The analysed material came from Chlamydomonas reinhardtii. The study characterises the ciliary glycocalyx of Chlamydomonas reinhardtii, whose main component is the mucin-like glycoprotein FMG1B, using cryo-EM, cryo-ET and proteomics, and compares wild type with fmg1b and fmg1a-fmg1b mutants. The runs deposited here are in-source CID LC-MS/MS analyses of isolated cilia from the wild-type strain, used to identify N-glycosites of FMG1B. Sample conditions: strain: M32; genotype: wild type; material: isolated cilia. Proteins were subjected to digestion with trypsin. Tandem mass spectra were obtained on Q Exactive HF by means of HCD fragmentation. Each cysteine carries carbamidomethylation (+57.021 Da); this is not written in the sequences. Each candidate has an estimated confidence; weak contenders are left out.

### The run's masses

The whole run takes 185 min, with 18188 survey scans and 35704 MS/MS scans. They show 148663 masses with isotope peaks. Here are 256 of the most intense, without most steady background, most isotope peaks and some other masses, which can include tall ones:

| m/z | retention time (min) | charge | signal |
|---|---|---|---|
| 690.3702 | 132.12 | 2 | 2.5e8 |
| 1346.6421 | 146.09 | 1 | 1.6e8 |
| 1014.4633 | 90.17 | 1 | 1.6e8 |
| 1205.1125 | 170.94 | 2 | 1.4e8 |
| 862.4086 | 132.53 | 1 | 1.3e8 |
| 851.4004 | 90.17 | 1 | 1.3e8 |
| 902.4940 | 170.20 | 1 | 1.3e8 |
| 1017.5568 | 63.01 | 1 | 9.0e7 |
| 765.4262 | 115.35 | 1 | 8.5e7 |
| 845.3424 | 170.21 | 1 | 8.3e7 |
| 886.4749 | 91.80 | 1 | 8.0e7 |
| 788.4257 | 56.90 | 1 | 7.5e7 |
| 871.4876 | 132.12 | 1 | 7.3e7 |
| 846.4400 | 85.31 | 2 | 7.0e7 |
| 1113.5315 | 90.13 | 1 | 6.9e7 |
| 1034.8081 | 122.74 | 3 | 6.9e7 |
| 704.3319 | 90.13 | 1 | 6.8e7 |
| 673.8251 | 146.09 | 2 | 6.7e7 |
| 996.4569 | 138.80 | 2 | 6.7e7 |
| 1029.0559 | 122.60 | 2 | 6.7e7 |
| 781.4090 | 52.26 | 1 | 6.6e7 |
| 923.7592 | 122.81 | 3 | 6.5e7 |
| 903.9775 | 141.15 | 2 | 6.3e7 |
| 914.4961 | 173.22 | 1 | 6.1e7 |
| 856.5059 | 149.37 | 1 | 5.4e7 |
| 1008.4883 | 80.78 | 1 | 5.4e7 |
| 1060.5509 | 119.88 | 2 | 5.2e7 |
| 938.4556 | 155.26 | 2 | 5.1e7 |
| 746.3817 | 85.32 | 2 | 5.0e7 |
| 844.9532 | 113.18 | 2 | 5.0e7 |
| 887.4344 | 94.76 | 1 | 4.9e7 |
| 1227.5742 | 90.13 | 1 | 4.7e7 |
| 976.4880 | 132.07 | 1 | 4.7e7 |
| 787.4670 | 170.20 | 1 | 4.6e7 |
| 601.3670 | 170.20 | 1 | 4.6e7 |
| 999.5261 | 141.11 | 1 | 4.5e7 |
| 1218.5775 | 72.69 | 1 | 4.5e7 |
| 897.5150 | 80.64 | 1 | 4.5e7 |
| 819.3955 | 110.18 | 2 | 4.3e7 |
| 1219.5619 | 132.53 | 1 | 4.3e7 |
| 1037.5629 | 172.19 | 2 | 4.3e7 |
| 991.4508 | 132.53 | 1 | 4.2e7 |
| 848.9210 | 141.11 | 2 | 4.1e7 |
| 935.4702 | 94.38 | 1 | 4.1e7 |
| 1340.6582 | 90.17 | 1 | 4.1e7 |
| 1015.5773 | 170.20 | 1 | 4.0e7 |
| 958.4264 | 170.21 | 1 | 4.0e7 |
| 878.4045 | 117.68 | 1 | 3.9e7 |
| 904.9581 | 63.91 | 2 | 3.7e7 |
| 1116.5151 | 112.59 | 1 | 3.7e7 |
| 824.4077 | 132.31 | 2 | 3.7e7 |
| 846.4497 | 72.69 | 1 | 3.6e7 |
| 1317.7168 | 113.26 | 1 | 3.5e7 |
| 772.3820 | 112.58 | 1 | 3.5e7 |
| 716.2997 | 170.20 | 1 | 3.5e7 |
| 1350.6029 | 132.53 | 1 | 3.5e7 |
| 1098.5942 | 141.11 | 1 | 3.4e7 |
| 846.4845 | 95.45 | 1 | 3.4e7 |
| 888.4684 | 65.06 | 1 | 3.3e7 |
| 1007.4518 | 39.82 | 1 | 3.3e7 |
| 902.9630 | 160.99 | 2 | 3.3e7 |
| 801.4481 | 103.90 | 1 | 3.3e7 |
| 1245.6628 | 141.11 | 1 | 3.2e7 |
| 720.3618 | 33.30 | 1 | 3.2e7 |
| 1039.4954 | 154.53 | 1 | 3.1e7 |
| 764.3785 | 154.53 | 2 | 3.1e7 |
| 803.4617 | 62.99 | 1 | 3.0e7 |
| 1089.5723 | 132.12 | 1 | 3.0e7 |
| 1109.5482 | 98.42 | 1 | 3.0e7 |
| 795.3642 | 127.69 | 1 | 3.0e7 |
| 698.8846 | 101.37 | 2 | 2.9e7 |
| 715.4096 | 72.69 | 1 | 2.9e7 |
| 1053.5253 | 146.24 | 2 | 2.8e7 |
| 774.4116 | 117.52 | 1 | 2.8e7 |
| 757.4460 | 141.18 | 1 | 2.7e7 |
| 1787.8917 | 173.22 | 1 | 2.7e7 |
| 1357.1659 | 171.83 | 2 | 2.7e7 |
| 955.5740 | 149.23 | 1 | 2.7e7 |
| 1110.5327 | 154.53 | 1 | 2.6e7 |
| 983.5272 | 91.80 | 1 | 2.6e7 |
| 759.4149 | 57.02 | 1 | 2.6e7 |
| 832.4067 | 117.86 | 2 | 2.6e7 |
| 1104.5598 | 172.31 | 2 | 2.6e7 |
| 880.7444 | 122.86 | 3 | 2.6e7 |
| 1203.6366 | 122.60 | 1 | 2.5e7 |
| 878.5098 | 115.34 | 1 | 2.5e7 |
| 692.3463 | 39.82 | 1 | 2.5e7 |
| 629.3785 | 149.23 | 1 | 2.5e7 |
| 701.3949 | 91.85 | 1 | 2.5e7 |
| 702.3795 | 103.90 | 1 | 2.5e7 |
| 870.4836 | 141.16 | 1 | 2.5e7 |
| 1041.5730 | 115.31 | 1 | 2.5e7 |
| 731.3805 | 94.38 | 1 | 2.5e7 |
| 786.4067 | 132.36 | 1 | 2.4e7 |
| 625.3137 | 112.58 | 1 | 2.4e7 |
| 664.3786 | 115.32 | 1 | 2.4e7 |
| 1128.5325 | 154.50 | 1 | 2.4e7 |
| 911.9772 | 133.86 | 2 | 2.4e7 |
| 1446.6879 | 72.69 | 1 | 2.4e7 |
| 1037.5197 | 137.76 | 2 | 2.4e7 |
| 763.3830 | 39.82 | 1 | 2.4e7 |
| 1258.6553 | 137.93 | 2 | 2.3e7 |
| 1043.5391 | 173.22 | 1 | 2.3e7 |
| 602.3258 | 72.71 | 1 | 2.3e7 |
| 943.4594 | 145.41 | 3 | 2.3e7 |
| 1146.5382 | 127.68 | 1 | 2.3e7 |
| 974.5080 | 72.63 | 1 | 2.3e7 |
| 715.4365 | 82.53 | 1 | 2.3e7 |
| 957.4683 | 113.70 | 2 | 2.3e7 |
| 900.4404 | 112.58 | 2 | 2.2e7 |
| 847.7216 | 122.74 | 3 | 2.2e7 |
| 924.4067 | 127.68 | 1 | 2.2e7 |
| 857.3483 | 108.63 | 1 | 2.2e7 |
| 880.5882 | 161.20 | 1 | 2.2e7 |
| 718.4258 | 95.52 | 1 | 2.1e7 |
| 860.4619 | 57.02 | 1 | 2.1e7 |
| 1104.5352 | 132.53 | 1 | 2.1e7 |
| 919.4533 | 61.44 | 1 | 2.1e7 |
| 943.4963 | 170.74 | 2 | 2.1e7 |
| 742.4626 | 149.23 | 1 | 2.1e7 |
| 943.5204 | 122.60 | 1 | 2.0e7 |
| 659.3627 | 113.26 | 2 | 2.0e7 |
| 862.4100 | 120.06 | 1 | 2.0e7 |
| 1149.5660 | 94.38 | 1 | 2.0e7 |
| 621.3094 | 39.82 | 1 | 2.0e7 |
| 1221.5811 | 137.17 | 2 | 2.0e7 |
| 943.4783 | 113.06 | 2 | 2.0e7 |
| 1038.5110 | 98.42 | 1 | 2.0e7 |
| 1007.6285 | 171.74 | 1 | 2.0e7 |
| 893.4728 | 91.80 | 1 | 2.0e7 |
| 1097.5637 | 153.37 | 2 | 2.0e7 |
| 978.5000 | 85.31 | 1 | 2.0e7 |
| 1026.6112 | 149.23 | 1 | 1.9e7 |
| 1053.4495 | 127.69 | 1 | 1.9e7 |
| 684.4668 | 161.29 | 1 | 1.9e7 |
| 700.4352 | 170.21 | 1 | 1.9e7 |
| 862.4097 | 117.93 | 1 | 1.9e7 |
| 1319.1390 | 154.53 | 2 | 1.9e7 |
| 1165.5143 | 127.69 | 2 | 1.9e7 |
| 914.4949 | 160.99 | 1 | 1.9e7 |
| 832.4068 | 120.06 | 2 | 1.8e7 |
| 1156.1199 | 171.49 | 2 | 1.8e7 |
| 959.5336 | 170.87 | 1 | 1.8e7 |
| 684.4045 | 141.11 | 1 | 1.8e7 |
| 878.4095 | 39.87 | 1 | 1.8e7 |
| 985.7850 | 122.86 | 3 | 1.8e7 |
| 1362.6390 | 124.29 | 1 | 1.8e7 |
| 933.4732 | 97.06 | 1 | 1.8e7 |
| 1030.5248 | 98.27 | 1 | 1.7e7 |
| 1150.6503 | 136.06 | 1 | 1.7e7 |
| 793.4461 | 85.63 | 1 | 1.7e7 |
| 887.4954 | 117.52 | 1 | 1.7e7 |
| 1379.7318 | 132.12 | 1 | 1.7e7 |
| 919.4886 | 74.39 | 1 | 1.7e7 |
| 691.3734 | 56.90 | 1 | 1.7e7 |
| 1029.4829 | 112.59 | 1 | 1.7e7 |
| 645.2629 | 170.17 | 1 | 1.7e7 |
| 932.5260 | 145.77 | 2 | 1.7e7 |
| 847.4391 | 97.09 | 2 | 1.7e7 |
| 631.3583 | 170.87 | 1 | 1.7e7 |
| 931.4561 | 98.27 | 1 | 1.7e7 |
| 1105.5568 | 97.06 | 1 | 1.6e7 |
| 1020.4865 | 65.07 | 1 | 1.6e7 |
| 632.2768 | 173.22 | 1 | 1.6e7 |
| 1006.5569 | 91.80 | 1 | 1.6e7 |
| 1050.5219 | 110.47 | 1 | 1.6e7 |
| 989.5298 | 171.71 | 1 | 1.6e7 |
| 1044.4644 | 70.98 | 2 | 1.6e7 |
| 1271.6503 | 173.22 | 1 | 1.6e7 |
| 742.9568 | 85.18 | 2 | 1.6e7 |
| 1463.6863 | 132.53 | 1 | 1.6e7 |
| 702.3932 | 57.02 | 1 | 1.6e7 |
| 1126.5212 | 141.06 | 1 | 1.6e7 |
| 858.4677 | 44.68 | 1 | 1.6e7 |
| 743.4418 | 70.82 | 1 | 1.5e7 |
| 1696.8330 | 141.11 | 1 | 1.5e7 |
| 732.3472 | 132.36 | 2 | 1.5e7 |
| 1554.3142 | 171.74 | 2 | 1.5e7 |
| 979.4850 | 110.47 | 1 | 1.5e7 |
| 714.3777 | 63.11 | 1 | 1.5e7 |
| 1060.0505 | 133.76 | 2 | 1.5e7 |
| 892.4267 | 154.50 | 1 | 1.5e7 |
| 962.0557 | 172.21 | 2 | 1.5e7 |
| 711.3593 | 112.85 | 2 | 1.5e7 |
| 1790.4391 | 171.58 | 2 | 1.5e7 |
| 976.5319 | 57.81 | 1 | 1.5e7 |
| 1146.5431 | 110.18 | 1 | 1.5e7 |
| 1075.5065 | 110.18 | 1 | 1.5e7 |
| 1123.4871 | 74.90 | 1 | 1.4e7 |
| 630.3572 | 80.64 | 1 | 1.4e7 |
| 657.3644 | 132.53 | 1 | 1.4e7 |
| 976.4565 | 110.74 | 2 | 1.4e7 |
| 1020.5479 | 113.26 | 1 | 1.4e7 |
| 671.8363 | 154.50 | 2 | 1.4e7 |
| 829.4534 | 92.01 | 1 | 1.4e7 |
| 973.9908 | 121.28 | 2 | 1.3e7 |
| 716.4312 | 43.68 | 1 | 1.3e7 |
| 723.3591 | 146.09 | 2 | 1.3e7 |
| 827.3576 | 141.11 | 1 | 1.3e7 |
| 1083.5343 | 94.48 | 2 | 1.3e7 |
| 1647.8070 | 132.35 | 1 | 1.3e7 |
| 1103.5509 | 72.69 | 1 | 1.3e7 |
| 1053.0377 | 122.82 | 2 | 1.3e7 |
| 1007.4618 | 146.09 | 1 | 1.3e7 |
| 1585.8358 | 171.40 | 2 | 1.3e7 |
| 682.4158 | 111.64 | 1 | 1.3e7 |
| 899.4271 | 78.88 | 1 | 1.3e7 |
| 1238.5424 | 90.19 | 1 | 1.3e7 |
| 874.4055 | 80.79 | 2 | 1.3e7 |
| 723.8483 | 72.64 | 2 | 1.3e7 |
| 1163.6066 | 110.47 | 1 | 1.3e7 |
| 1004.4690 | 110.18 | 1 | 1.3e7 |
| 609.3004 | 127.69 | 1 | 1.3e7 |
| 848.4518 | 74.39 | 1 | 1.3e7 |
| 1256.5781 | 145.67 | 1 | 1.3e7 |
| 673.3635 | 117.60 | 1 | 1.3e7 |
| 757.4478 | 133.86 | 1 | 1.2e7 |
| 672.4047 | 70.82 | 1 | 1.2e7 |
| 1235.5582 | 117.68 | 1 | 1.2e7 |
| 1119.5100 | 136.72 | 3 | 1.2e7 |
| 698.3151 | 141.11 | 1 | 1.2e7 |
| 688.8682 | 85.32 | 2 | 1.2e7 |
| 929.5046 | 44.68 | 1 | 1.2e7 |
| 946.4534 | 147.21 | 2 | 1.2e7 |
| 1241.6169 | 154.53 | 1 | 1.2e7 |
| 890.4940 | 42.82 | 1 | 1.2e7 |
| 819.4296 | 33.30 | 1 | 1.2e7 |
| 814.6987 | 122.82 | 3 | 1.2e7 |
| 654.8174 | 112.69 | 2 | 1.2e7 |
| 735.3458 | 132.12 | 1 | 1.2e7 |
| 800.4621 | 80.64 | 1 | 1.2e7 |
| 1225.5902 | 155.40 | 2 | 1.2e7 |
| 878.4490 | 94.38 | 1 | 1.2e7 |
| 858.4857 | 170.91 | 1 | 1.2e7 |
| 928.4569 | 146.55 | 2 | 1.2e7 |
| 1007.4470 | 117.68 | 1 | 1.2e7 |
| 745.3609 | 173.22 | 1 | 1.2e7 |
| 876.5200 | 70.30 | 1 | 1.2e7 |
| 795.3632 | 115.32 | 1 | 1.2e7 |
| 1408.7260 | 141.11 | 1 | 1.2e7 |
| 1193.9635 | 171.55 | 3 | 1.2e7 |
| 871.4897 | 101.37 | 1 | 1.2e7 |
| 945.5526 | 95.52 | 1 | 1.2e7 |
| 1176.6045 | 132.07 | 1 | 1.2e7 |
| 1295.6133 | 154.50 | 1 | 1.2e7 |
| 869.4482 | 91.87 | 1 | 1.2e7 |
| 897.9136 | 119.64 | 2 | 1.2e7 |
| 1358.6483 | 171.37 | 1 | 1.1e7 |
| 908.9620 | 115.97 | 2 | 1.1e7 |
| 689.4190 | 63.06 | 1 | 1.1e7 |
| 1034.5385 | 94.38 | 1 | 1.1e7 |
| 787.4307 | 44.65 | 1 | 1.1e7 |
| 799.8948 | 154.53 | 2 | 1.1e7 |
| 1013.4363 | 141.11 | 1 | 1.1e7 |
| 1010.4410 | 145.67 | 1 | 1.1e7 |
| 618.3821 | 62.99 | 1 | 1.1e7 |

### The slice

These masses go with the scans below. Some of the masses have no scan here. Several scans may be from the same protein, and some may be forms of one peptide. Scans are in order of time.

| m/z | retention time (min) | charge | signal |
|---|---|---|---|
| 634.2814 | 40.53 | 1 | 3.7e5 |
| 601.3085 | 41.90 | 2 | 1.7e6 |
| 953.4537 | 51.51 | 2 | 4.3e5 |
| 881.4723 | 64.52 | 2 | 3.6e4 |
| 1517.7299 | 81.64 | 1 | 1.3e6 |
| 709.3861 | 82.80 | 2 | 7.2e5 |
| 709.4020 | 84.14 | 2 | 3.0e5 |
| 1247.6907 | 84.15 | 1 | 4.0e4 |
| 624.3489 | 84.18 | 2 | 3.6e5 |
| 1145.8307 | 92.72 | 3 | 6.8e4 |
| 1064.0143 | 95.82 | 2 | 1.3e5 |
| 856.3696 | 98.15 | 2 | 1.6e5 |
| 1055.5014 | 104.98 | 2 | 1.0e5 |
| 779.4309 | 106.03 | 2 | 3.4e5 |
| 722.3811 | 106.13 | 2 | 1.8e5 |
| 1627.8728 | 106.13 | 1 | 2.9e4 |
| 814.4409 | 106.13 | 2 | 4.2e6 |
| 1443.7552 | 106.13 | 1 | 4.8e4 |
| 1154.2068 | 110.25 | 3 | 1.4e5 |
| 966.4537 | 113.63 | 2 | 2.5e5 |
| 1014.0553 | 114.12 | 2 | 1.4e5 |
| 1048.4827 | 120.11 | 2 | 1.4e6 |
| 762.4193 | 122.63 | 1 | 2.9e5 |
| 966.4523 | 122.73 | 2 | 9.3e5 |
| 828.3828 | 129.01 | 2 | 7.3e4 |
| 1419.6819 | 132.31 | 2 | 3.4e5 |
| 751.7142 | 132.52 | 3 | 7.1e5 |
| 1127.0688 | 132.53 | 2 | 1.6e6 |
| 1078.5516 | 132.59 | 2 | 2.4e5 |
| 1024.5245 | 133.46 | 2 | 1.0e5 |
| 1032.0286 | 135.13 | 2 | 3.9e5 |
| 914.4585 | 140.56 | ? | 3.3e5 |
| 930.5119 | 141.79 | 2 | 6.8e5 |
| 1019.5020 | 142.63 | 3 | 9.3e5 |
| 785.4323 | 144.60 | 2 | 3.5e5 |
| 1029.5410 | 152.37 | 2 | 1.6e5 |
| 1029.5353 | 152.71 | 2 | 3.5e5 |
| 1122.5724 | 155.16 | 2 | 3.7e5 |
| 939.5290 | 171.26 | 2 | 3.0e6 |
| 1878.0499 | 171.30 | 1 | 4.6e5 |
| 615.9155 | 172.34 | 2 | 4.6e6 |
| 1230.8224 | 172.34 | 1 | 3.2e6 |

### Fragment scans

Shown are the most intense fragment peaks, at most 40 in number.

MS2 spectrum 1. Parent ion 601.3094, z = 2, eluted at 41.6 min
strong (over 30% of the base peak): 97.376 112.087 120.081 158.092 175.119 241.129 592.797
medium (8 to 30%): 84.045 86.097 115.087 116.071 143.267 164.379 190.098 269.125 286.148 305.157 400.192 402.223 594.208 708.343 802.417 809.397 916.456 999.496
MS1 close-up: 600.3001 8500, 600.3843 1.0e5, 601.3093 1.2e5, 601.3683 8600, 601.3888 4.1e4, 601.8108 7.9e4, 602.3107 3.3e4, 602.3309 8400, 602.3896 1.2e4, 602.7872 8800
Interpretation: RENPPNTAFR [99%]
From: Parkin-co-regulated gene product (PACRG, B1B601)
Fragment annotation: 175.119 y1; 802.417 y7; 916.456 y8; 286.148 b2; 400.192 b3; 708.343 b6; 809.397 b7; 158.092 y1-NH3; 305.157 y2-NH3; 269.125 b2-NH3; 592.797 parent-NH3++; 84.045 Imm-E-H2O; 112.087 Imm-R-NH3; 120.081 Imm-F

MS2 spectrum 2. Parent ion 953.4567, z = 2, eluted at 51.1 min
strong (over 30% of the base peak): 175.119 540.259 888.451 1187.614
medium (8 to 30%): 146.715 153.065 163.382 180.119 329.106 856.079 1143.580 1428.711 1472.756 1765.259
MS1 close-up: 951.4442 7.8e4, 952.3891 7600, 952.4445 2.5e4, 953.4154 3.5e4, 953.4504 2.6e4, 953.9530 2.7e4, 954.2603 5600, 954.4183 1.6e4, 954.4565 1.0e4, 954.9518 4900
Interpretation: SNGSSPSTPTTPGSTSGGVAR via the M+1 peak [40%]; or SN[+0.9840]GSSPSTPTTPGSTSGGVAR [15%]; or none of these [45%]
Either deamidation, or the instrument picked a heavier isotope.
From: protein-tyrosine-phosphatase (CHLRE_02g105400v5, A0A2K3E2J4), if the peptide is right
Fragment annotation (top candidate): 175.119 y1; 888.451 y10; 1187.614 y13; 1472.756 y16; 329.106 b4-NH3

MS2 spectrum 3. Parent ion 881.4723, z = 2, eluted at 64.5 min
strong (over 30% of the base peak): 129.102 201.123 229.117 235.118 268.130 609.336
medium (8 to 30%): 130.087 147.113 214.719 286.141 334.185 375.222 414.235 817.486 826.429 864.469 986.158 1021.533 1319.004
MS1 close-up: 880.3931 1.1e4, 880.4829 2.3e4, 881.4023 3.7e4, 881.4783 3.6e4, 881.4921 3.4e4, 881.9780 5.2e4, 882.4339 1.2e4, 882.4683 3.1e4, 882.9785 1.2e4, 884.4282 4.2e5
Interpretation: VEVPSTKPSEVPHVEK [90%]
From: cGMP-dependent protein kinase (CPKG1, Q695H0)
Fragment annotation: 147.113 y1; 375.222 y3; 609.336 y5; 1021.533 y9; 229.117 b2; 129.102 y1-H2O; 130.087 y1-NH3; 201.123 a2; 235.118 int PH; 268.130 int PST-H2O; 286.141 int PST; 334.185 int VPH; 414.235 int PSTK

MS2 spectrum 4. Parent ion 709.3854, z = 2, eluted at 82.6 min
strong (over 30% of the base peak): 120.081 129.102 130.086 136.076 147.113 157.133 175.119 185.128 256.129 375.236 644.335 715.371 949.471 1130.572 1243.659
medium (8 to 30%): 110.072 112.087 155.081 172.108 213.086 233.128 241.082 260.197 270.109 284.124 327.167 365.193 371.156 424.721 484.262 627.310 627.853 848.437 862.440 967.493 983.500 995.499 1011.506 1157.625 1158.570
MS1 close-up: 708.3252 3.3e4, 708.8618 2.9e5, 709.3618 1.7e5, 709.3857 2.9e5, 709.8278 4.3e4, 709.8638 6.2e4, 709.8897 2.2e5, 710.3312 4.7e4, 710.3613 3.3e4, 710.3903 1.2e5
Interpretation: YPAGRPNPTGFLK [90%]
From: Parkin-co-regulated gene product (PACRG, B1B601)
Fragment annotation: 147.113 y1; 260.197 y2; 1157.625 y11; 627.853 y12++; 1011.506 b10; 1158.570 b11; 129.102 y1-H2O; 130.086 y1-NH3; 233.128 a2; 983.500 a10; 1130.572 a11; 256.129 int PTG; 112.087 Imm-R-NH3; 120.081 Imm-F; 136.076 Imm-Y

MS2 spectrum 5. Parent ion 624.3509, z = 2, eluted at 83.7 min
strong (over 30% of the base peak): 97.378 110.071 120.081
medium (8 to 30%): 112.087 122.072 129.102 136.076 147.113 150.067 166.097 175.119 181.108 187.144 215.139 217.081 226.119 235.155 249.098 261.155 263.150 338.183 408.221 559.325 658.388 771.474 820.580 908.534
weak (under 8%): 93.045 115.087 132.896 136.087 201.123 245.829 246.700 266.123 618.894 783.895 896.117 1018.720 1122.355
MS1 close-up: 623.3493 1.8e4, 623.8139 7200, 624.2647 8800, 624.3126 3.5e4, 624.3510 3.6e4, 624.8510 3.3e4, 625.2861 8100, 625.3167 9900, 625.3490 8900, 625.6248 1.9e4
Interpretation: PQNHLVEVVGR [99%]
From: cGMP-dependent protein kinase (CPKG1, Q695H0)
Fragment annotation: 175.119 y1; 559.325 y5; 658.388 y6; 771.474 y7; 908.534 y8; 226.119 b2; 110.071 Imm-H; 112.087 Imm-R-NH3

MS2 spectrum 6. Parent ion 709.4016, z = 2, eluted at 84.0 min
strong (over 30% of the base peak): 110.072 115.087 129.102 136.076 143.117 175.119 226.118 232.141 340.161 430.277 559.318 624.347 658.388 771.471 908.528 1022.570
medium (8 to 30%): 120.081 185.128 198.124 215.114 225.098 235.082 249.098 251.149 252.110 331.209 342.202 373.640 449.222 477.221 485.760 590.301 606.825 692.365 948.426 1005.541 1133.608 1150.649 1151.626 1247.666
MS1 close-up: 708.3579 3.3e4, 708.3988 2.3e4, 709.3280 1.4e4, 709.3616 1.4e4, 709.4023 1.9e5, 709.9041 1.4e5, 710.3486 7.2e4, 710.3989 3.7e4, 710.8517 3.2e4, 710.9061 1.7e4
Against scan 5, the neutral mass is about 170.10 Da heavier. Shared peaks include that scan's y1, y5, y6, y7 and y8.
Interpretation: GIPQNHLVEVVGR [99%]
From: cGMP-dependent protein kinase (CPKG1, Q695H0)
Fragment annotation: 175.119 y1; 232.141 y2; 331.209 y3; 430.277 y4; 559.318 y5; 658.388 y6; 771.471 y7; 908.528 y8; 1022.570 y9; 624.347 y11++; 215.114 y2-NH3; 1005.541 y9-NH3; 1133.608 y10-NH3; 485.760 b9-H2O++; 143.117 a2; 198.124 int PQ-CO; 226.118 int PQ; 251.149 int HL; 252.110 int NH; 340.161 int PQN; 342.202 int LVE; 477.221 int PQNH; 590.301 int PQNHL; 110.072 Imm-H

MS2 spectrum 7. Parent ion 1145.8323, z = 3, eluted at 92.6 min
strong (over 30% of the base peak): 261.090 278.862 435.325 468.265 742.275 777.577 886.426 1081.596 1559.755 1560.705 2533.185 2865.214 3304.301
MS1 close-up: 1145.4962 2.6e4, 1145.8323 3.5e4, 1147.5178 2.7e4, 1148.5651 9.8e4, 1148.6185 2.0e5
Interpretation: MEYPPPPMGEDDEEEKPGDKFEGTMEHGVR via the M+2 peak [60%]; or none of these [40%]
From: Radial spoke protein 10 (RSP10, Q27YU4), if the peptide is right
Fragment annotation: 468.265 y4; 886.426 y8; 1559.755 y14; 261.090 b2

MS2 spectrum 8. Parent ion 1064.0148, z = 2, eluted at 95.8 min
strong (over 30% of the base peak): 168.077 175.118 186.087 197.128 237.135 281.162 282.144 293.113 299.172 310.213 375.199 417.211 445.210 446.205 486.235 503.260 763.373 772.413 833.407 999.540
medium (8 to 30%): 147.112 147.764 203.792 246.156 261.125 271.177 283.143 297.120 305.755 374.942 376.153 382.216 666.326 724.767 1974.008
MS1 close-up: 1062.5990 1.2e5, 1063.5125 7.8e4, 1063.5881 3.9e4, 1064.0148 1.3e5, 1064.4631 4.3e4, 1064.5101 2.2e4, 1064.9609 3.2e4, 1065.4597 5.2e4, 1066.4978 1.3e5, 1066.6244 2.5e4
Interpretation: QGLYETLQQTSNPYQGGNK via the M+1 peak [80%]; or none of these [20%]
From: Flagellar associated protein (CHLRE_03g145387v5, A0A2K3DV98), if the peptide is right
Fragment annotation: 147.112 y1; 375.199 y4; 503.260 y5; 666.326 y6; 763.373 y7; 186.087 b2; 299.172 b3; 486.235 y5-NH3; 168.077 b2-H2O; 281.162 b3-H2O; 282.144 b3-NH3; 445.210 b4-NH3; 271.177 a3; 261.125 int PY; 293.113 int YE; 446.205 int PYQG

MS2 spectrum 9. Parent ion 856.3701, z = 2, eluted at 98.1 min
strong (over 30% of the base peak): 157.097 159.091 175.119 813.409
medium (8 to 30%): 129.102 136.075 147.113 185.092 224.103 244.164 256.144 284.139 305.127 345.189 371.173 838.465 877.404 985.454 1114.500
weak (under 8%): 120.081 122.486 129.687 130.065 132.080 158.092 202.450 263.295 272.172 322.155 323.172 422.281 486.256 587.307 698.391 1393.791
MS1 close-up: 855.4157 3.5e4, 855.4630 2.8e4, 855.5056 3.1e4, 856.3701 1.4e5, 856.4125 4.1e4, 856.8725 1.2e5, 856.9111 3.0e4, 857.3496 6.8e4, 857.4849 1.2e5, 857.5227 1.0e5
Interpretation: SPWYEGDPELESM[+15.9949]R [90%]
From: Flagellar associated protein (CHLRE_03g145387v5, A0A2K3DV98)
Fragment annotation: 175.119 y1; 322.155 y2; 877.404 y7; 185.092 b2; 371.173 b3; 158.092 y1-NH3; 305.127 y2-NH3; 345.189 y3-CH4SO; 813.409 y7-CH4SO; 985.454 y9-CH4SO; 1114.500 y10-CH4SO; 157.097 a2; 256.144 int PW-CO; 284.139 int PW; 136.075 Imm-Y; 159.091 Imm-W

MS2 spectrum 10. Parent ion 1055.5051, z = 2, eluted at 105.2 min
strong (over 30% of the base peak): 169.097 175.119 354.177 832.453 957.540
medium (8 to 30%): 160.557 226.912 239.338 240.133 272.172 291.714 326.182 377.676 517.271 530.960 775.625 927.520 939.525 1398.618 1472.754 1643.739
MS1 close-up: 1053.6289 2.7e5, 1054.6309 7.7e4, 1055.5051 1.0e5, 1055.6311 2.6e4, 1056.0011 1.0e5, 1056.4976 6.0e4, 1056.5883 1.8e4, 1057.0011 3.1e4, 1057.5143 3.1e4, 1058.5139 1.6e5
Interpretation: PAANLSGTGSCFDTTSLSPAR [90%]
From: Parkin-co-regulated gene product (PACRG, B1B601)
Fragment annotation: 175.119 y1; 832.453 y8; 1398.618 y13; 1643.739 y16; 169.097 b2; 240.133 b3; 354.177 b4; 326.182 y3-NH3

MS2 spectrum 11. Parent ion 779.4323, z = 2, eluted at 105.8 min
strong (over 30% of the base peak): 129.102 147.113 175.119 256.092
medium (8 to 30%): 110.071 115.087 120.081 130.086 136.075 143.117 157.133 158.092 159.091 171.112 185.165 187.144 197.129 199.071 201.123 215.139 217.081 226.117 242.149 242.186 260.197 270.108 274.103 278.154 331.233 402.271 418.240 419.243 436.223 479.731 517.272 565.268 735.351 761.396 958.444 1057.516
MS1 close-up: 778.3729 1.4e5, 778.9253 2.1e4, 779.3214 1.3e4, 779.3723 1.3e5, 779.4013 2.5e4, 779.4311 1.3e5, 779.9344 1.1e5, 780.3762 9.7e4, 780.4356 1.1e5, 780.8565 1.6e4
Interpretation: DTGLKNEEAVVAALK [99%]
From: cGMP-dependent protein kinase (CPKG1, Q695H0)
Fragment annotation: 147.113 y1; 260.197 y2; 331.233 y3; 402.271 y4; 217.081 b2; 274.103 b3; 958.444 b9; 479.731 b9++; 1057.516 b10; 129.102 y1-H2O; 130.086 y1-NH3; 242.186 y2-H2O; 199.071 b2-H2O; 256.092 b3-H2O; 242.149 int VAA

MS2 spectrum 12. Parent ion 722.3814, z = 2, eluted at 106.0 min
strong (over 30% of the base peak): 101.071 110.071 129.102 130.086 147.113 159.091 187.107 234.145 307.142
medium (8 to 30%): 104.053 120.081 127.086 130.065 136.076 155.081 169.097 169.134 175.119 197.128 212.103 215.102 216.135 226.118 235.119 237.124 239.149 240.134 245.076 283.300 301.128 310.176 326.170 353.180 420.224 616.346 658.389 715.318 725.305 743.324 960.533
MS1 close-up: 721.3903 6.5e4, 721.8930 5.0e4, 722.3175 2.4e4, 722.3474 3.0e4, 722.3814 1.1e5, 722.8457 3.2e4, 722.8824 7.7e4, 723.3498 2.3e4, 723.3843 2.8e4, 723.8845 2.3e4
Interpretation: DVQKDELPVWSK [99%]
From: Parkin-co-regulated gene product (PACRG, B1B601)
Fragment annotation: 147.113 y1; 234.145 y2; 420.224 y3; 616.346 y5; 215.102 b2; 129.102 y1-H2O; 130.086 y1-NH3; 216.135 y2-H2O; 187.107 a2; 101.071 Imm-Q; 159.091 Imm-W

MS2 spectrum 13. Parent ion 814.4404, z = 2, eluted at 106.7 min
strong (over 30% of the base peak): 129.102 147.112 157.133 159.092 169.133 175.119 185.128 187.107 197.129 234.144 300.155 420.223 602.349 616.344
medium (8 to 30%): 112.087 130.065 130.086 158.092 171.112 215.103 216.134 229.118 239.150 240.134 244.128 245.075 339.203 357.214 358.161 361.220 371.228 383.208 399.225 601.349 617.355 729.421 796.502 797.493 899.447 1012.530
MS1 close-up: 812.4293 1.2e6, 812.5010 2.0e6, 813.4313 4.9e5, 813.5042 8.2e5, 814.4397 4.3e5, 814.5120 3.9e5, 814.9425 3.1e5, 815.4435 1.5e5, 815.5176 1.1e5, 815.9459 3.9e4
Compared with scan 12, the neutral mass is about 184.12 Da heavier. The two peak together, so the shorter may have broken off the longer in the ion source. Recurring here: scan 12's y1, y2, y3 and y5. Moved by the same mass: that scan's b2 to 399.225 (b4 here).
Interpretation: ALDVQKDELPVWSK [99%]
From: Parkin-co-regulated gene product (PACRG, B1B601)
Fragment annotation: 147.112 y1; 234.144 y2; 420.223 y3; 616.344 y5; 729.421 y6; 185.128 b2; 300.155 b3; 399.225 b4; 899.447 b8; 1012.530 b9; 129.102 y1-H2O; 130.086 y1-NH3; 216.134 y2-H2O; 157.133 a2; 371.228 a4; 169.133 int PV-CO; 187.107 int DV-CO; 197.129 int PV; 215.103 int DV; 229.118 int LD; 244.128 int KD; 245.075 int DE; 358.161 int DEL; 383.208 int PVW; 159.092 Imm-W

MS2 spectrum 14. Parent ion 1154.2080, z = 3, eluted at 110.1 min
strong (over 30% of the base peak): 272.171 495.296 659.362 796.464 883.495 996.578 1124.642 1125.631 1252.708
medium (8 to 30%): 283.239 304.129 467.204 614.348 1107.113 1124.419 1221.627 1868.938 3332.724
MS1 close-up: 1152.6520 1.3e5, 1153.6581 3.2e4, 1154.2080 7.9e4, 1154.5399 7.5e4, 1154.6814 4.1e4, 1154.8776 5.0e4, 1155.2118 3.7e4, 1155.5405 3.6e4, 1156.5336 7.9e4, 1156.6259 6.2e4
Interpretation: YGAGSSAAGGYGGYGSSAAGGGYGSHQGALSPSGILGPR via the M+1 peak [60%]; or none of these [40%]
From: protein-tyrosine-phosphatase (CHLRE_02g105400v5, A0A2K3E2J4), if the peptide is right
Fragment annotation: 272.171 y2; 796.464 y8; 883.495 y9; 996.578 y10; 1124.642 y12; 1252.708 y13

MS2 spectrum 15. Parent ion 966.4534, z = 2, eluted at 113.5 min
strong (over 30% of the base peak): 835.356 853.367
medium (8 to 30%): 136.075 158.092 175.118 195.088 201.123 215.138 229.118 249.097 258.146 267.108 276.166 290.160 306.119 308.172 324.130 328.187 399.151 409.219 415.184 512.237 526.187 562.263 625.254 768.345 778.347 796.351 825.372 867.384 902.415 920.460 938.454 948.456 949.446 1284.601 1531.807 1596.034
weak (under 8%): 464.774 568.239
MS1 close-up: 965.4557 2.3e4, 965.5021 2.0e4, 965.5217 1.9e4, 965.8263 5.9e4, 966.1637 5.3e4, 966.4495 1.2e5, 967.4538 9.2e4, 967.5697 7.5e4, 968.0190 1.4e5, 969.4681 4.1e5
Interpretation: GHLESATELLAACM[+15.9949]EQR [90%]
From: Uncharacterized protein (CHLRE_03g155900v5, A0A2K3DW13)
Fragment annotation: 175.118 y1; 195.088 b2; 308.172 b3; 825.372 b8; 938.454 b9; 158.092 y1-NH3; 290.160 b3-H2O; 920.460 b9-H2O

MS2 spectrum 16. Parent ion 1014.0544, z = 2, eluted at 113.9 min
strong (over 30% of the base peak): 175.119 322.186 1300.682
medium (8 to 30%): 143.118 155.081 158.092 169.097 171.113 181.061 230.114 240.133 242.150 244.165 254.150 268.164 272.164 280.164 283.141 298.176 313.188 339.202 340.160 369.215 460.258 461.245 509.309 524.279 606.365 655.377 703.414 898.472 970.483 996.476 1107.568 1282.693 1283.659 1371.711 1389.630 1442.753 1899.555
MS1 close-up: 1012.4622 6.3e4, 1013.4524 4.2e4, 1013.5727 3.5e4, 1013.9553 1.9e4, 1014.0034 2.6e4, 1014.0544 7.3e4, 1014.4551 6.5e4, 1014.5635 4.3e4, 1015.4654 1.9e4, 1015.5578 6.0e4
Interpretation: LSAAAGLAAPPSSSSVGSVAGLR via the M+1 peak [60%]; or none of these [40%]
From: protein-tyrosine-phosphatase (CHLRE_02g105400v5, A0A2K3E2J4), if the peptide is right
Fragment annotation: 175.119 y1; 1300.682 y14; 1371.711 y15; 1442.753 y16; 272.164 b3; 655.377 b8; 158.092 y1-NH3; 1283.659 y14-NH3; 254.150 b3-H2O; 244.165 a3; 143.118 int GL-CO; 169.097 int AP; 171.113 int GL; 230.114 int SAA; 240.133 int AAP; 242.150 int AGL; 313.188 int AAGL

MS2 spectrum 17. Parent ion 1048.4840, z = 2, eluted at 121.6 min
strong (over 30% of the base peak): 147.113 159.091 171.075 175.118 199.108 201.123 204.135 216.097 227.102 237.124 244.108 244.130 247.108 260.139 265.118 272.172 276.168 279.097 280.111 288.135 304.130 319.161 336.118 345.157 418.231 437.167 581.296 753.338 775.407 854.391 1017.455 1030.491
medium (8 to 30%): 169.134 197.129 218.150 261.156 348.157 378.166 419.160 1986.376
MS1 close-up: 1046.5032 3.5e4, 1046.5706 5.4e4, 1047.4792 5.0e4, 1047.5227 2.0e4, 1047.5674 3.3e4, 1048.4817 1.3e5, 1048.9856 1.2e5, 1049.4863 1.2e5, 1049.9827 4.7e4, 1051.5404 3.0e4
Interpretation: GTYTWGVSGAVYTGDYVN[+0.9840]GK [90%]
From: Radial spoke protein 10 (RSP10, Q27YU4)
Fragment annotation: 147.113 y1; 204.135 y2; 319.161 y3; 418.231 y4; 581.296 y5; 753.338 y7; 854.391 y8; 1017.455 y9; 304.130 b3-H2O; 216.097 int SGA; 244.130 int GVS; 336.118 int GDY; 345.157 int TWG; 378.166 int DYV; 437.167 int YTGD; 159.091 Imm-W

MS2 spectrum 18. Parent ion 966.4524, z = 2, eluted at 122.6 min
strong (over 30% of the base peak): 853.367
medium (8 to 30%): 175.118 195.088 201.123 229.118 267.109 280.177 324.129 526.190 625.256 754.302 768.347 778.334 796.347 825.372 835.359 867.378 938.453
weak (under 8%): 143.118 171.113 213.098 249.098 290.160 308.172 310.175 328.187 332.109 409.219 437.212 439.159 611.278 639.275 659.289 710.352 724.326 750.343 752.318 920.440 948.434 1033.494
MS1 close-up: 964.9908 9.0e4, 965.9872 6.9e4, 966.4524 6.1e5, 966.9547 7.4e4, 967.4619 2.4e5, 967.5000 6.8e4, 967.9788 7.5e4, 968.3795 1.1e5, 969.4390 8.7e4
The same precursor as scan 15, but 9 min later. The peaks in common include scan 15's b2, b3, b8, b9 and y1.
Interpretation: GHLESATELLAACM[+15.9949]EQR [90%]
From: Uncharacterized protein (CHLRE_03g155900v5, A0A2K3DW13)
Fragment annotation: 175.118 y1; 195.088 b2; 308.172 b3; 437.212 b4; 825.372 b8; 938.453 b9; 290.160 b3-H2O; 920.440 b9-H2O; 280.177 a3; 409.219 a4

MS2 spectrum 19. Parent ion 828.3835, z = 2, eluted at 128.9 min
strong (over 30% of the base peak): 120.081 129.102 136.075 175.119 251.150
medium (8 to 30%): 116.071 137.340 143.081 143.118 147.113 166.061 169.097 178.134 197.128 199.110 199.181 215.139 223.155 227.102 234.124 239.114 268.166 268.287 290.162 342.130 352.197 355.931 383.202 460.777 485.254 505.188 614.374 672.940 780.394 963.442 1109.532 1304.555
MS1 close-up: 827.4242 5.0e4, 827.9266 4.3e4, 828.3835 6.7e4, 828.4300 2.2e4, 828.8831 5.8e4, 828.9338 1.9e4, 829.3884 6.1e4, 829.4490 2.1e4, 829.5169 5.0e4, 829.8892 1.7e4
Interpretation: LHTPEDYWEYFR [90%]
From: protein-tyrosine-phosphatase (CHLRE_02g105400v5, A0A2K3E2J4)
Fragment annotation: 175.119 y1; 485.254 y3; 963.442 y6; 1304.555 y9; 251.150 b2; 352.197 b3; 223.155 a2; 227.102 int PE; 239.114 int HT; 342.130 int PED; 120.081 Imm-F; 136.075 Imm-Y

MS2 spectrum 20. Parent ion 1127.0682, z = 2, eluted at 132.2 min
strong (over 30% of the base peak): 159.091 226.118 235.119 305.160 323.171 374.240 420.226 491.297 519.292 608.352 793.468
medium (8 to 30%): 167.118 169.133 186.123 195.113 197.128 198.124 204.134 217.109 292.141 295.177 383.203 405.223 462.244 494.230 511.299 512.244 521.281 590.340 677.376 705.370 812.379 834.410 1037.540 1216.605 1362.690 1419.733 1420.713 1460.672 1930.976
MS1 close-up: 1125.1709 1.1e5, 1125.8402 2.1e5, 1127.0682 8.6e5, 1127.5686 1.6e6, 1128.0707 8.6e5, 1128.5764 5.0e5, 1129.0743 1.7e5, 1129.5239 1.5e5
Interpretation: PPQPVWEGPLDEDGKPHGLGK [99%]
From: Radial spoke protein 10 (RSP10, Q27YU4)
Fragment annotation: 204.134 y2; 374.240 y4; 511.299 y5; 608.352 y6; 793.468 y8; 1037.540 y10; 1362.690 y13; 1419.733 y14; 1930.976 y18; 195.113 b2; 323.171 b3; 420.226 b4; 519.292 b5; 705.370 b6; 834.410 b7; 1216.605 b11; 1460.672 b13; 186.123 y2-H2O; 305.160 b3-H2O; 167.118 a2; 295.177 a3; 491.297 a5; 677.376 a6; 169.133 int PV-CO; 197.128 int PV; 198.124 int PQ-CO; 226.118 int PQ; 235.119 int PH; 292.141 int PHG; 405.223 int PHGL; 462.244 int PHGLG; 159.091 Imm-W

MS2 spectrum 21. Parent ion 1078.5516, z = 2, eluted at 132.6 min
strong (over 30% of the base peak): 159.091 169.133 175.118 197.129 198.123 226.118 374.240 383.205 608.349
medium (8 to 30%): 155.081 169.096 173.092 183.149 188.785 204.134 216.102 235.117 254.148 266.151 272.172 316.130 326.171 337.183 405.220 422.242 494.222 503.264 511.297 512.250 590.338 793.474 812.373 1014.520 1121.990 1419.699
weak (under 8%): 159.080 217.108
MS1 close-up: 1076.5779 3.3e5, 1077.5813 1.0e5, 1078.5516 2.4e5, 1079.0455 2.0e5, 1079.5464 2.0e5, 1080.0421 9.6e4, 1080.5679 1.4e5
Against scan 20, this peptide measures about 97.03 Da lighter. Shared peaks include scan 20's y2, y4, y5, y6 and y8.
Interpretation: PQPVWEGPLDEDGKPHGLGK [90%]
From: Radial spoke protein 10 (RSP10, Q27YU4)
Fragment annotation: 204.134 y2; 374.240 y4; 511.297 y5; 608.349 y6; 793.474 y8; 1419.699 y14; 226.118 b2; 422.242 b4; 405.220 b4-NH3; 198.123 a2; 155.081 int GP; 169.133 int PV-CO; 197.129 int PV; 235.117 int PH; 316.130 int WE; 326.171 int PLD; 383.205 int PVW; 512.250 int PVWE; 159.091 Imm-W

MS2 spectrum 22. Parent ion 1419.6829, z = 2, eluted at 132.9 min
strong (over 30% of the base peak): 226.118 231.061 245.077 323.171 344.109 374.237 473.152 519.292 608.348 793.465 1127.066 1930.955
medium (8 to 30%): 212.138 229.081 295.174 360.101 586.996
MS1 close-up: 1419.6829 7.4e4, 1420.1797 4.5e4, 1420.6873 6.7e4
Relative to scan 20, the neutral mass is about 585.23 Da heavier. Shared peaks include scan 20's y4, y6, y8 and y18.
Interpretation: [+42.0106]-ADDELPPQPVWEGPLDEDGKPHGLGK [90%]
From: Radial spoke protein 10 (RSP10, Q27YU4)
Fragment annotation: 374.237 y4; 608.348 y6; 793.465 y8; 1930.955 y18; 1127.066 y21++; 229.081 b2; 344.109 b3; 473.152 b4; 226.118 int PQ; 231.061 int DD; 245.077 int DE; 323.171 int PPQ; 360.101 int DDE; 519.292 int PPQPV

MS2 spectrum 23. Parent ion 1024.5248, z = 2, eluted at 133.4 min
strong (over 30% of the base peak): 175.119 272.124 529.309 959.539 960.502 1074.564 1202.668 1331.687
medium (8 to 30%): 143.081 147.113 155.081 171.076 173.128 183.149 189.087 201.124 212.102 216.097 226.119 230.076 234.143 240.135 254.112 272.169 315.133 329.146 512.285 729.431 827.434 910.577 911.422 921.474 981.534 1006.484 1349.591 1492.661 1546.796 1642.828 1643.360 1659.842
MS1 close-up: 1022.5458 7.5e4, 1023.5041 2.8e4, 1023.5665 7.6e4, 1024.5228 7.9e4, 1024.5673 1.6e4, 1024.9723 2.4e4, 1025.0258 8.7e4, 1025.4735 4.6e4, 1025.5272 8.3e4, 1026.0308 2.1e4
Interpretation: TSTVNDVEKDMVTVPGTVR [99%]
From: Uncharacterized protein (CHLRE_06g298500v5, A0A2K3DQR9)
Fragment annotation: 175.119 y1; 529.309 y5; 729.431 y7; 959.539 y9; 1074.564 y10; 1202.668 y11; 1331.687 y12; 1659.842 y15; 189.087 b2; 512.285 y5-NH3; 1642.828 y15-NH3; 921.474 y17-H2O++; 171.076 b2-H2O; 272.124 b3-H2O; 155.081 int PG; 173.128 int TV-CO; 201.124 int TV; 230.076 int ND; 329.146 int VND

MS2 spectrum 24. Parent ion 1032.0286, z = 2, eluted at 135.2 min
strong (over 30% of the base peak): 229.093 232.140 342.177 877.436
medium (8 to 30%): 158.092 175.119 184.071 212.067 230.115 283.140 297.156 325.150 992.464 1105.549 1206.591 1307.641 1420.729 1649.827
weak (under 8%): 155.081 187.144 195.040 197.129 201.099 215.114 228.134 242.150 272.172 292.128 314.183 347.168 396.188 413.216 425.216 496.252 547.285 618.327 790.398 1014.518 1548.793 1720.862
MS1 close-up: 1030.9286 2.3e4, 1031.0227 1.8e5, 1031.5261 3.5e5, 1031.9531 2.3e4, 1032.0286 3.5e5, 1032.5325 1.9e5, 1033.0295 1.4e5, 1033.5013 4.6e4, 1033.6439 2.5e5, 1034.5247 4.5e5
Interpretation: NNLATQLTTLDSATASLDGR via the M+1 peak [99%]
From: Uncharacterized protein (CHLRE_06g298500v5, A0A2K3DQR9)
Fragment annotation: 175.119 y1; 232.140 y2; 347.168 y3; 547.285 y5; 618.327 y6; 790.398 y8; 877.436 y9; 992.464 y10; 1105.549 y11; 1206.591 y12; 1307.641 y13; 1420.729 y14; 1548.793 y15; 1649.827 y16; 1720.862 y17; 229.093 b2; 342.177 b3; 413.216 b4; 158.092 y1-NH3; 215.114 y2-NH3; 212.067 b2-NH3; 325.150 b3-NH3; 396.188 b4-NH3; 496.252 b5-H2O; 201.099 a2; 314.183 a3; 228.134 int NL; 230.115 int TQ; 242.150 int QL

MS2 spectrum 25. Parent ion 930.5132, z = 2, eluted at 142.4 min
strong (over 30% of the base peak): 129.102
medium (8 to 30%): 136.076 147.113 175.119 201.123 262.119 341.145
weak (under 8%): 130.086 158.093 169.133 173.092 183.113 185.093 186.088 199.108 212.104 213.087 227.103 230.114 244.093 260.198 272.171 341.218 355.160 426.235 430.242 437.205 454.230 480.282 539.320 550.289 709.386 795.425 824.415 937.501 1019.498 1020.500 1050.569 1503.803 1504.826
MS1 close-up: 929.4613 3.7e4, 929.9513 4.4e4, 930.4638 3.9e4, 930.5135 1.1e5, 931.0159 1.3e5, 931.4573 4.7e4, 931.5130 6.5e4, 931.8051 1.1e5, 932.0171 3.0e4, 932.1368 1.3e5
Interpretation: DLKPENLLLDTQGYIK [99%]
From: cGMP-dependent protein kinase (CPKG1, Q695H0)
Fragment annotation: 147.113 y1; 260.198 y2; 480.282 y4; 709.386 y6; 824.415 y7; 937.501 y8; 1503.803 y13; 129.102 y1-H2O; 130.086 y1-NH3; 201.123 a2; 341.145 int PEN; 341.218 int NLL; 454.230 int PENL; 136.076 Imm-Y

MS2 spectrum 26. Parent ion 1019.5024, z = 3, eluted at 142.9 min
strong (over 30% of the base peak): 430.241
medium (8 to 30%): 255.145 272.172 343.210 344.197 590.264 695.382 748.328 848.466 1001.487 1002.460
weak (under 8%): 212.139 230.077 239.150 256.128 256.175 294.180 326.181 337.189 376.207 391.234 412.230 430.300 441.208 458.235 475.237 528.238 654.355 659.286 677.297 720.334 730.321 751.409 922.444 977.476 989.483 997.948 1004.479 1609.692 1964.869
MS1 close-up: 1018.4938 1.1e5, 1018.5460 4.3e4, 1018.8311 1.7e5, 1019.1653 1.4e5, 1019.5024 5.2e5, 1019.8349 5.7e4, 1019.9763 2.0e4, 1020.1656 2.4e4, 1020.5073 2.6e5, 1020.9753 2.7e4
Interpretation: VRNPLDTSNFDNFDNVDLEPPPVPADR via the M+3 peak [40%]; or VRNPLDTSNFDNFDN[+0.9840]VDLEPPPVPADR via the M+2 peak [5%]; or VRNPLDTSNFDN[+0.9840]FDNVDLEPPPVPADR via the M+2 peak [5%]; or VRNPLDTSN[+0.9840]FDNFDNVDLEPPPVPADR via the M+2 peak [5%]; or none of these [45%]
Either deamidation, or the instrument picked a heavier isotope.
From: cGMP-dependent protein kinase (CPKG1, Q695H0), if the peptide is right
Fragment annotation (top candidate): 458.235 y4; 654.355 y6; 751.409 y7; 376.207 y7++; 848.466 y8; 256.175 b2; 695.382 b6; 441.208 y4-NH3; 239.150 b2-NH3

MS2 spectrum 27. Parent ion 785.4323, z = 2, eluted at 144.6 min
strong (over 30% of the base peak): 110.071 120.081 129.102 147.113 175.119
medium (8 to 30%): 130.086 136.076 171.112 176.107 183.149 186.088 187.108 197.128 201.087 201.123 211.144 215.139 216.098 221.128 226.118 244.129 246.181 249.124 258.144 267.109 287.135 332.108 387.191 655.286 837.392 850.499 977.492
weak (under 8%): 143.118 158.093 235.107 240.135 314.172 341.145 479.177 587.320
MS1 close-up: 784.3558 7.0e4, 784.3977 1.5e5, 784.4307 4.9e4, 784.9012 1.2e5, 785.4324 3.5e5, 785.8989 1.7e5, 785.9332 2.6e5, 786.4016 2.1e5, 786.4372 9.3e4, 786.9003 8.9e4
Interpretation: FTDDKLSGLFSIVK [90%]
From: Central apparatus associated protein C1a-34 (CHLRE_06g256450v5, Q45QX4)
Fragment annotation: 147.113 y1; 246.181 y2; 850.499 y8; 249.124 b2; 479.177 b4; 977.492 b9; 129.102 y1-H2O; 130.086 y1-NH3; 221.128 a2; 240.135 int LSG-H2O; 258.144 int LSG; 332.108 int TDD; 120.081 Imm-F

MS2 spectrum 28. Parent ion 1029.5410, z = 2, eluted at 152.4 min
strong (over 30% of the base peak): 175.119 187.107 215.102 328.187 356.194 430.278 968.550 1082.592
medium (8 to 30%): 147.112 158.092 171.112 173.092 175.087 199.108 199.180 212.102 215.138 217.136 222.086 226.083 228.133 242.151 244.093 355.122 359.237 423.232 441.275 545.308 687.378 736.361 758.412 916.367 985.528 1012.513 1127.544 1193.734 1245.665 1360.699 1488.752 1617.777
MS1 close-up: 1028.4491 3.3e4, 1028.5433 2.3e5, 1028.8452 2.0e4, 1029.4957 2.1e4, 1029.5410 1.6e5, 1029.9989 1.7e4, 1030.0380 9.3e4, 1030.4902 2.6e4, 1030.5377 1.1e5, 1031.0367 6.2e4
Interpretation: DVIIEQDYNPLAAADAAIR [90%]
From: Flagellar associated protein (CHLRE_03g145387v5, A0A2K3DV98)
Fragment annotation: 175.119 y1; 359.237 y3; 430.278 y4; 545.308 y5; 687.378 y7; 758.412 y8; 968.550 y10; 1082.592 y11; 1245.665 y12; 1360.699 y13; 1488.752 y14; 1617.777 y15; 215.102 b2; 328.187 b3; 441.275 b4; 158.092 y1-NH3; 736.361 y14-NH3++; 187.107 a2; 212.102 int NP; 244.093 int QD

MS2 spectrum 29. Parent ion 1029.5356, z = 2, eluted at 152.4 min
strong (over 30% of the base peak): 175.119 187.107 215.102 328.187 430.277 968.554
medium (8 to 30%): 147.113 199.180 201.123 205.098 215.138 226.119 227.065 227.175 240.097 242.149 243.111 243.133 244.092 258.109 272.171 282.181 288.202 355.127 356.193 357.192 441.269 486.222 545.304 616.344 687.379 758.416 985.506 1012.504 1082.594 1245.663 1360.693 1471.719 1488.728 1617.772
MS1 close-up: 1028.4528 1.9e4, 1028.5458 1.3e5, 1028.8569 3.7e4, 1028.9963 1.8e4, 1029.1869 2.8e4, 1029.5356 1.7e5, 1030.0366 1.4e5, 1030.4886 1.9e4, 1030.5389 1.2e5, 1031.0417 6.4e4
Same precursor as scan 28 and at about the same time. The peaks in common include that scan's y7, y8, y10, y11, y12, y13, y14 and y15.
Interpretation: DVIIEQDYNPLAAADAAIR [99%]
From: Flagellar associated protein (CHLRE_03g145387v5, A0A2K3DV98)
Fragment annotation: 175.119 y1; 288.202 y2; 430.277 y4; 545.304 y5; 616.344 y6; 687.379 y7; 758.416 y8; 968.554 y10; 1082.594 y11; 1245.663 y12; 1360.693 y13; 1488.728 y14; 1617.772 y15; 215.102 b2; 328.187 b3; 441.269 b4; 1471.719 y14-NH3; 187.107 a2; 199.180 int II-CO; 215.138 int IE-CO; 227.175 int II; 240.097 int EQ-H2O; 243.133 int IE; 244.092 int QD; 258.109 int EQ; 282.181 int PLA; 486.222 int IEQD

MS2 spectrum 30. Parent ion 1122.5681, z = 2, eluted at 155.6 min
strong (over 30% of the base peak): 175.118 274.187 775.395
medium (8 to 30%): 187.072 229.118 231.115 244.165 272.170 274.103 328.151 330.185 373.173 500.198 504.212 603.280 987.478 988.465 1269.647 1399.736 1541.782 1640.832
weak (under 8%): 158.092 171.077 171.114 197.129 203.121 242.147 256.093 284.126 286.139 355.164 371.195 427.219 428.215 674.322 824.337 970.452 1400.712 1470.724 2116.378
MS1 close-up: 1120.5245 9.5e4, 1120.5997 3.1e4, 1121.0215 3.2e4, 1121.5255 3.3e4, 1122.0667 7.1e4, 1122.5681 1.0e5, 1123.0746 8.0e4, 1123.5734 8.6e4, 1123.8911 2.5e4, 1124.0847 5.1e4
Interpretation: SGEVMVVAADLALPDTGEVDVR via the M+1 peak [90%]
From: cGMP-dependent protein kinase (CPKG1, Q695H0)
Fragment annotation: 175.118 y1; 274.187 y2; 775.395 y7; 987.478 y9; 1541.782 y15; 274.103 b3; 373.173 b4; 504.212 b5; 603.280 b6; 158.092 y1-NH3; 970.452 y9-NH3; 256.093 b3-H2O; 355.164 b4-H2O; 171.114 int VA; 187.072 int GE; 203.121 int VM-CO; 229.118 int EV; 231.115 int VM; 286.139 int GEV; 330.185 int VMV; 371.195 int AADL; 427.219 int LPDT; 500.198 int PDTGE

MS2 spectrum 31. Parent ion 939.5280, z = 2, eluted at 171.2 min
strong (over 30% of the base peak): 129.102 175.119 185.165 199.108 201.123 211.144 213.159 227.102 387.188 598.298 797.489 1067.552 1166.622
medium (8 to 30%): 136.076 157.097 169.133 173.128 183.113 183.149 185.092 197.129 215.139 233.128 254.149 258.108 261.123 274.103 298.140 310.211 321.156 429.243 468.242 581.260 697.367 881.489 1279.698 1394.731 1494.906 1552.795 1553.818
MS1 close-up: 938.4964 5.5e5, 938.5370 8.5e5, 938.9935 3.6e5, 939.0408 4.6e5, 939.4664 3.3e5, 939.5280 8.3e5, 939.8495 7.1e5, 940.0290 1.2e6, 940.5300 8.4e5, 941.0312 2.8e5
Interpretation: LVLSADLVGEALVPYYR [99%]
From: Parkin-co-regulated gene product (PACRG, B1B601)
Fragment annotation: 175.119 y1; 598.298 y4; 697.367 y5; 881.489 y7; 1067.552 y9; 1166.622 y10; 1279.698 y11; 1394.731 y12; 1552.795 y14; 213.159 b2; 321.156 y2-NH3; 185.165 a2; 129.102 int VG-CO; 157.097 int VG; 169.133 int VP-CO; 173.128 int LS-CO; 183.113 int LS-H2O; 197.129 int VP; 201.123 int LS; 233.128 int PY-CO; 258.108 int GEA; 261.123 int PY; 274.103 int SAD; 310.211 int LVP; 387.188 int LSAD; 136.076 Imm-Y

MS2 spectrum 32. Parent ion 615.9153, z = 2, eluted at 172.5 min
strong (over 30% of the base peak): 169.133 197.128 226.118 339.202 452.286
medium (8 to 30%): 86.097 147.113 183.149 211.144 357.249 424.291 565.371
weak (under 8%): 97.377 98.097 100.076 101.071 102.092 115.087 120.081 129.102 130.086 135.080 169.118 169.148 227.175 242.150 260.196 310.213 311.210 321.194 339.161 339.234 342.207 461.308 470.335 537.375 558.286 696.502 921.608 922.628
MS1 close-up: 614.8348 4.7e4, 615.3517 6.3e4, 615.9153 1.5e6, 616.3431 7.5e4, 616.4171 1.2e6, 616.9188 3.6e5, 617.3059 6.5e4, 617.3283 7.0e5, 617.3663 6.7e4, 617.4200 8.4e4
Interpretation: PVIPQLIIPIK [99%]
From: Parkin-co-regulated gene product (PACRG, B1B601)
Fragment annotation: 147.113 y1; 260.196 y2; 357.249 y3; 470.335 y4; 696.502 y6; 921.608 y8; 461.308 y8++; 197.128 b2; 310.213 b3; 129.102 y1-H2O; 130.086 y1-NH3; 169.133 a2; 183.149 int IP-CO; 211.144 int IP; 226.118 int PQ; 227.175 int LI; 242.150 int QL; 339.202 int IPQ; 452.286 int IPQL; 565.371 int PQLII; 86.097 Imm-L/I; 101.071 Imm-Q

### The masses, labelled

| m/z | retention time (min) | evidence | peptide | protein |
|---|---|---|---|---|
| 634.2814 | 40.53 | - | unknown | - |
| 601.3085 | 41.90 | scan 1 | RENPPNTAFR | PACRG |
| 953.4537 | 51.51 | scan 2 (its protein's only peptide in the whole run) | SNGSSPSTPTTPGSTSGGVAR via the M+1 peak (only a guess) | protein-tyrosine-phosphatase (A0A2K3E2J4), if the peptide is right (rests on one peptide) |
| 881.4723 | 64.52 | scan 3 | VEVPSTKPSEVPHVEK | CPKG1 |
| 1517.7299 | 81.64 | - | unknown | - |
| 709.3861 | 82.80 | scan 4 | YPAGRPNPTGFLK | PACRG |
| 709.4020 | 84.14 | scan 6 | GIPQNHLVEVVGR | CPKG1 |
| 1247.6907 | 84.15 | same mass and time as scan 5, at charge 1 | PQNHLVEVVGR | CPKG1 |
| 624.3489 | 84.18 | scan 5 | PQNHLVEVVGR | CPKG1 |
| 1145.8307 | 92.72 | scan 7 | MEYPPPPMGEDDEEEKPGDKFEGTMEHGVR via the M+2 peak (uncertain) | RSP10, if the peptide is right |
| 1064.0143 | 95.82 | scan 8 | QGLYETLQQTSNPYQGGNK via the M+1 peak (uncertain) | Flagellar associated protein (A0A2K3DV98), if the peptide is right |
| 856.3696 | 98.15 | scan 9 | SPWYEGDPELESM[+15.9949]R | Flagellar associated protein (A0A2K3DV98) |
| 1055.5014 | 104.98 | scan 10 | PAANLSGTGSCFDTTSLSPAR | PACRG |
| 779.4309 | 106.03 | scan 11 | DTGLKNEEAVVAALK | CPKG1 |
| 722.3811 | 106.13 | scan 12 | DVQKDELPVWSK | PACRG |
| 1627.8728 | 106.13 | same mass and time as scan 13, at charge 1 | ALDVQKDELPVWSK | PACRG |
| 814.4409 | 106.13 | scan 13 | ALDVQKDELPVWSK | PACRG |
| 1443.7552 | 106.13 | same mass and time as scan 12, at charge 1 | DVQKDELPVWSK | PACRG |
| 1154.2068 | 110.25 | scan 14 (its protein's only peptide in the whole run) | YGAGSSAAGGYGGYGSSAAGGGYGSHQGALSPSGILGPR via the M+1 peak (uncertain) | protein-tyrosine-phosphatase (A0A2K3E2J4), if the peptide is right (rests on one peptide) |
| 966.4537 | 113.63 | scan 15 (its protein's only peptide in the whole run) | GHLESATELLAACM[+15.9949]EQR | Uncharacterized protein (A0A2K3DW13) (rests on one peptide) |
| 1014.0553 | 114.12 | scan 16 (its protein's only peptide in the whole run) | LSAAAGLAAPPSSSSVGSVAGLR via the M+1 peak (uncertain) | protein-tyrosine-phosphatase (A0A2K3E2J4), if the peptide is right (rests on one peptide) |
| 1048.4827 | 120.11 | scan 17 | GTYTWGVSGAVYTGDYVN[+0.9840]GK | RSP10 |
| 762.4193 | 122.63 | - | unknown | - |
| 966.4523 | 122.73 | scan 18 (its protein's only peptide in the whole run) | GHLESATELLAACM[+15.9949]EQR | Uncharacterized protein (A0A2K3DW13) (rests on one peptide) |
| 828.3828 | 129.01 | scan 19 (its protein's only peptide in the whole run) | LHTPEDYWEYFR | protein-tyrosine-phosphatase (A0A2K3E2J4) (rests on one peptide) |
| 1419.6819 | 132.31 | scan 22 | [+42.0106]-ADDELPPQPVWEGPLDEDGKPHGLGK | RSP10 |
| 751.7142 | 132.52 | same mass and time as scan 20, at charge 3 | PPQPVWEGPLDEDGKPHGLGK | RSP10 |
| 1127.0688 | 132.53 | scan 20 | PPQPVWEGPLDEDGKPHGLGK | RSP10 |
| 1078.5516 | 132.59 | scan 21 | PQPVWEGPLDEDGKPHGLGK | RSP10 |
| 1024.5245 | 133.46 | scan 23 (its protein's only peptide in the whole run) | TSTVNDVEKDMVTVPGTVR | Uncharacterized protein (A0A2K3DQR9) (rests on one peptide) |
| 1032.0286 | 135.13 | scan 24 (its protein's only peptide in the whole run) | NNLATQLTTLDSATASLDGR via the M+1 peak | Uncharacterized protein (A0A2K3DQR9) (rests on one peptide) |
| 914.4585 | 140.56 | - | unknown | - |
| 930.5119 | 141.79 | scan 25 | DLKPENLLLDTQGYIK | CPKG1 |
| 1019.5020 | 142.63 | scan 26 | VRNPLDTSNFDNFDNVDLEPPPVPADR via the M+3 peak (only a guess) | CPKG1, if the peptide is right |
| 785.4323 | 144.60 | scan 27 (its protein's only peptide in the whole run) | FTDDKLSGLFSIVK | Central apparatus associated protein C1a-34 (Q45QX4) (rests on one peptide) |
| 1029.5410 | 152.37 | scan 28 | DVIIEQDYNPLAAADAAIR | Flagellar associated protein (A0A2K3DV98) |
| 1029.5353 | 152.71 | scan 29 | DVIIEQDYNPLAAADAAIR | Flagellar associated protein (A0A2K3DV98) |
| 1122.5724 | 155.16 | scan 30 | SGEVMVVAADLALPDTGEVDVR via the M+1 peak | CPKG1 |
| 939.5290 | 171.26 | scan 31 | LVLSADLVGEALVPYYR | PACRG |
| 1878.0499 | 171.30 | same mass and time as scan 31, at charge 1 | LVLSADLVGEALVPYYR | PACRG |
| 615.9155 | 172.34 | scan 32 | PVIPQLIIPIK | PACRG |
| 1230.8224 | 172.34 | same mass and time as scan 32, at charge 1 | PVIPQLIIPIK | PACRG |

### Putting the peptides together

- Scans 1, 4, 10, 12, 13, 31 and 32: 7 peptides of Parkin-co-regulated gene product (PACRG, B1B601). These scans cover residues 25-45, 51-64, 71-83, 113-122, 193-203 and 224-240 of its 307 residues.
- Scans 3, 5, 6, 11, 25 and 30: 6 peptides of cGMP-dependent protein kinase (CPKG1, Q695H0). These scans cover residues 43-58, 169-181, 536-550, 597-618 and 827-842 of its 1027 residues. Scan 26 may belong here too.
- Scans 9, 28 and 29: 2 peptides of Flagellar associated protein (CHLRE_03g145387v5, A0A2K3DV98). These scans cover residues 49-62 and 193-211 of its 528 residues. Scan 8 may belong here too.
- Scans 17, 20, 21 and 22: 4 peptides of Radial spoke protein 10 (RSP10, Q27YU4). These scans cover residues 2-27 and 61-80 of its 216 residues. Scan 7 may belong here too.
- Scans 23 and 24: 2 peptides of Uncharacterized protein (CHLRE_06g298500v5, A0A2K3DQR9). These scans cover residues 554-573 and 607-625 of its 1019 residues.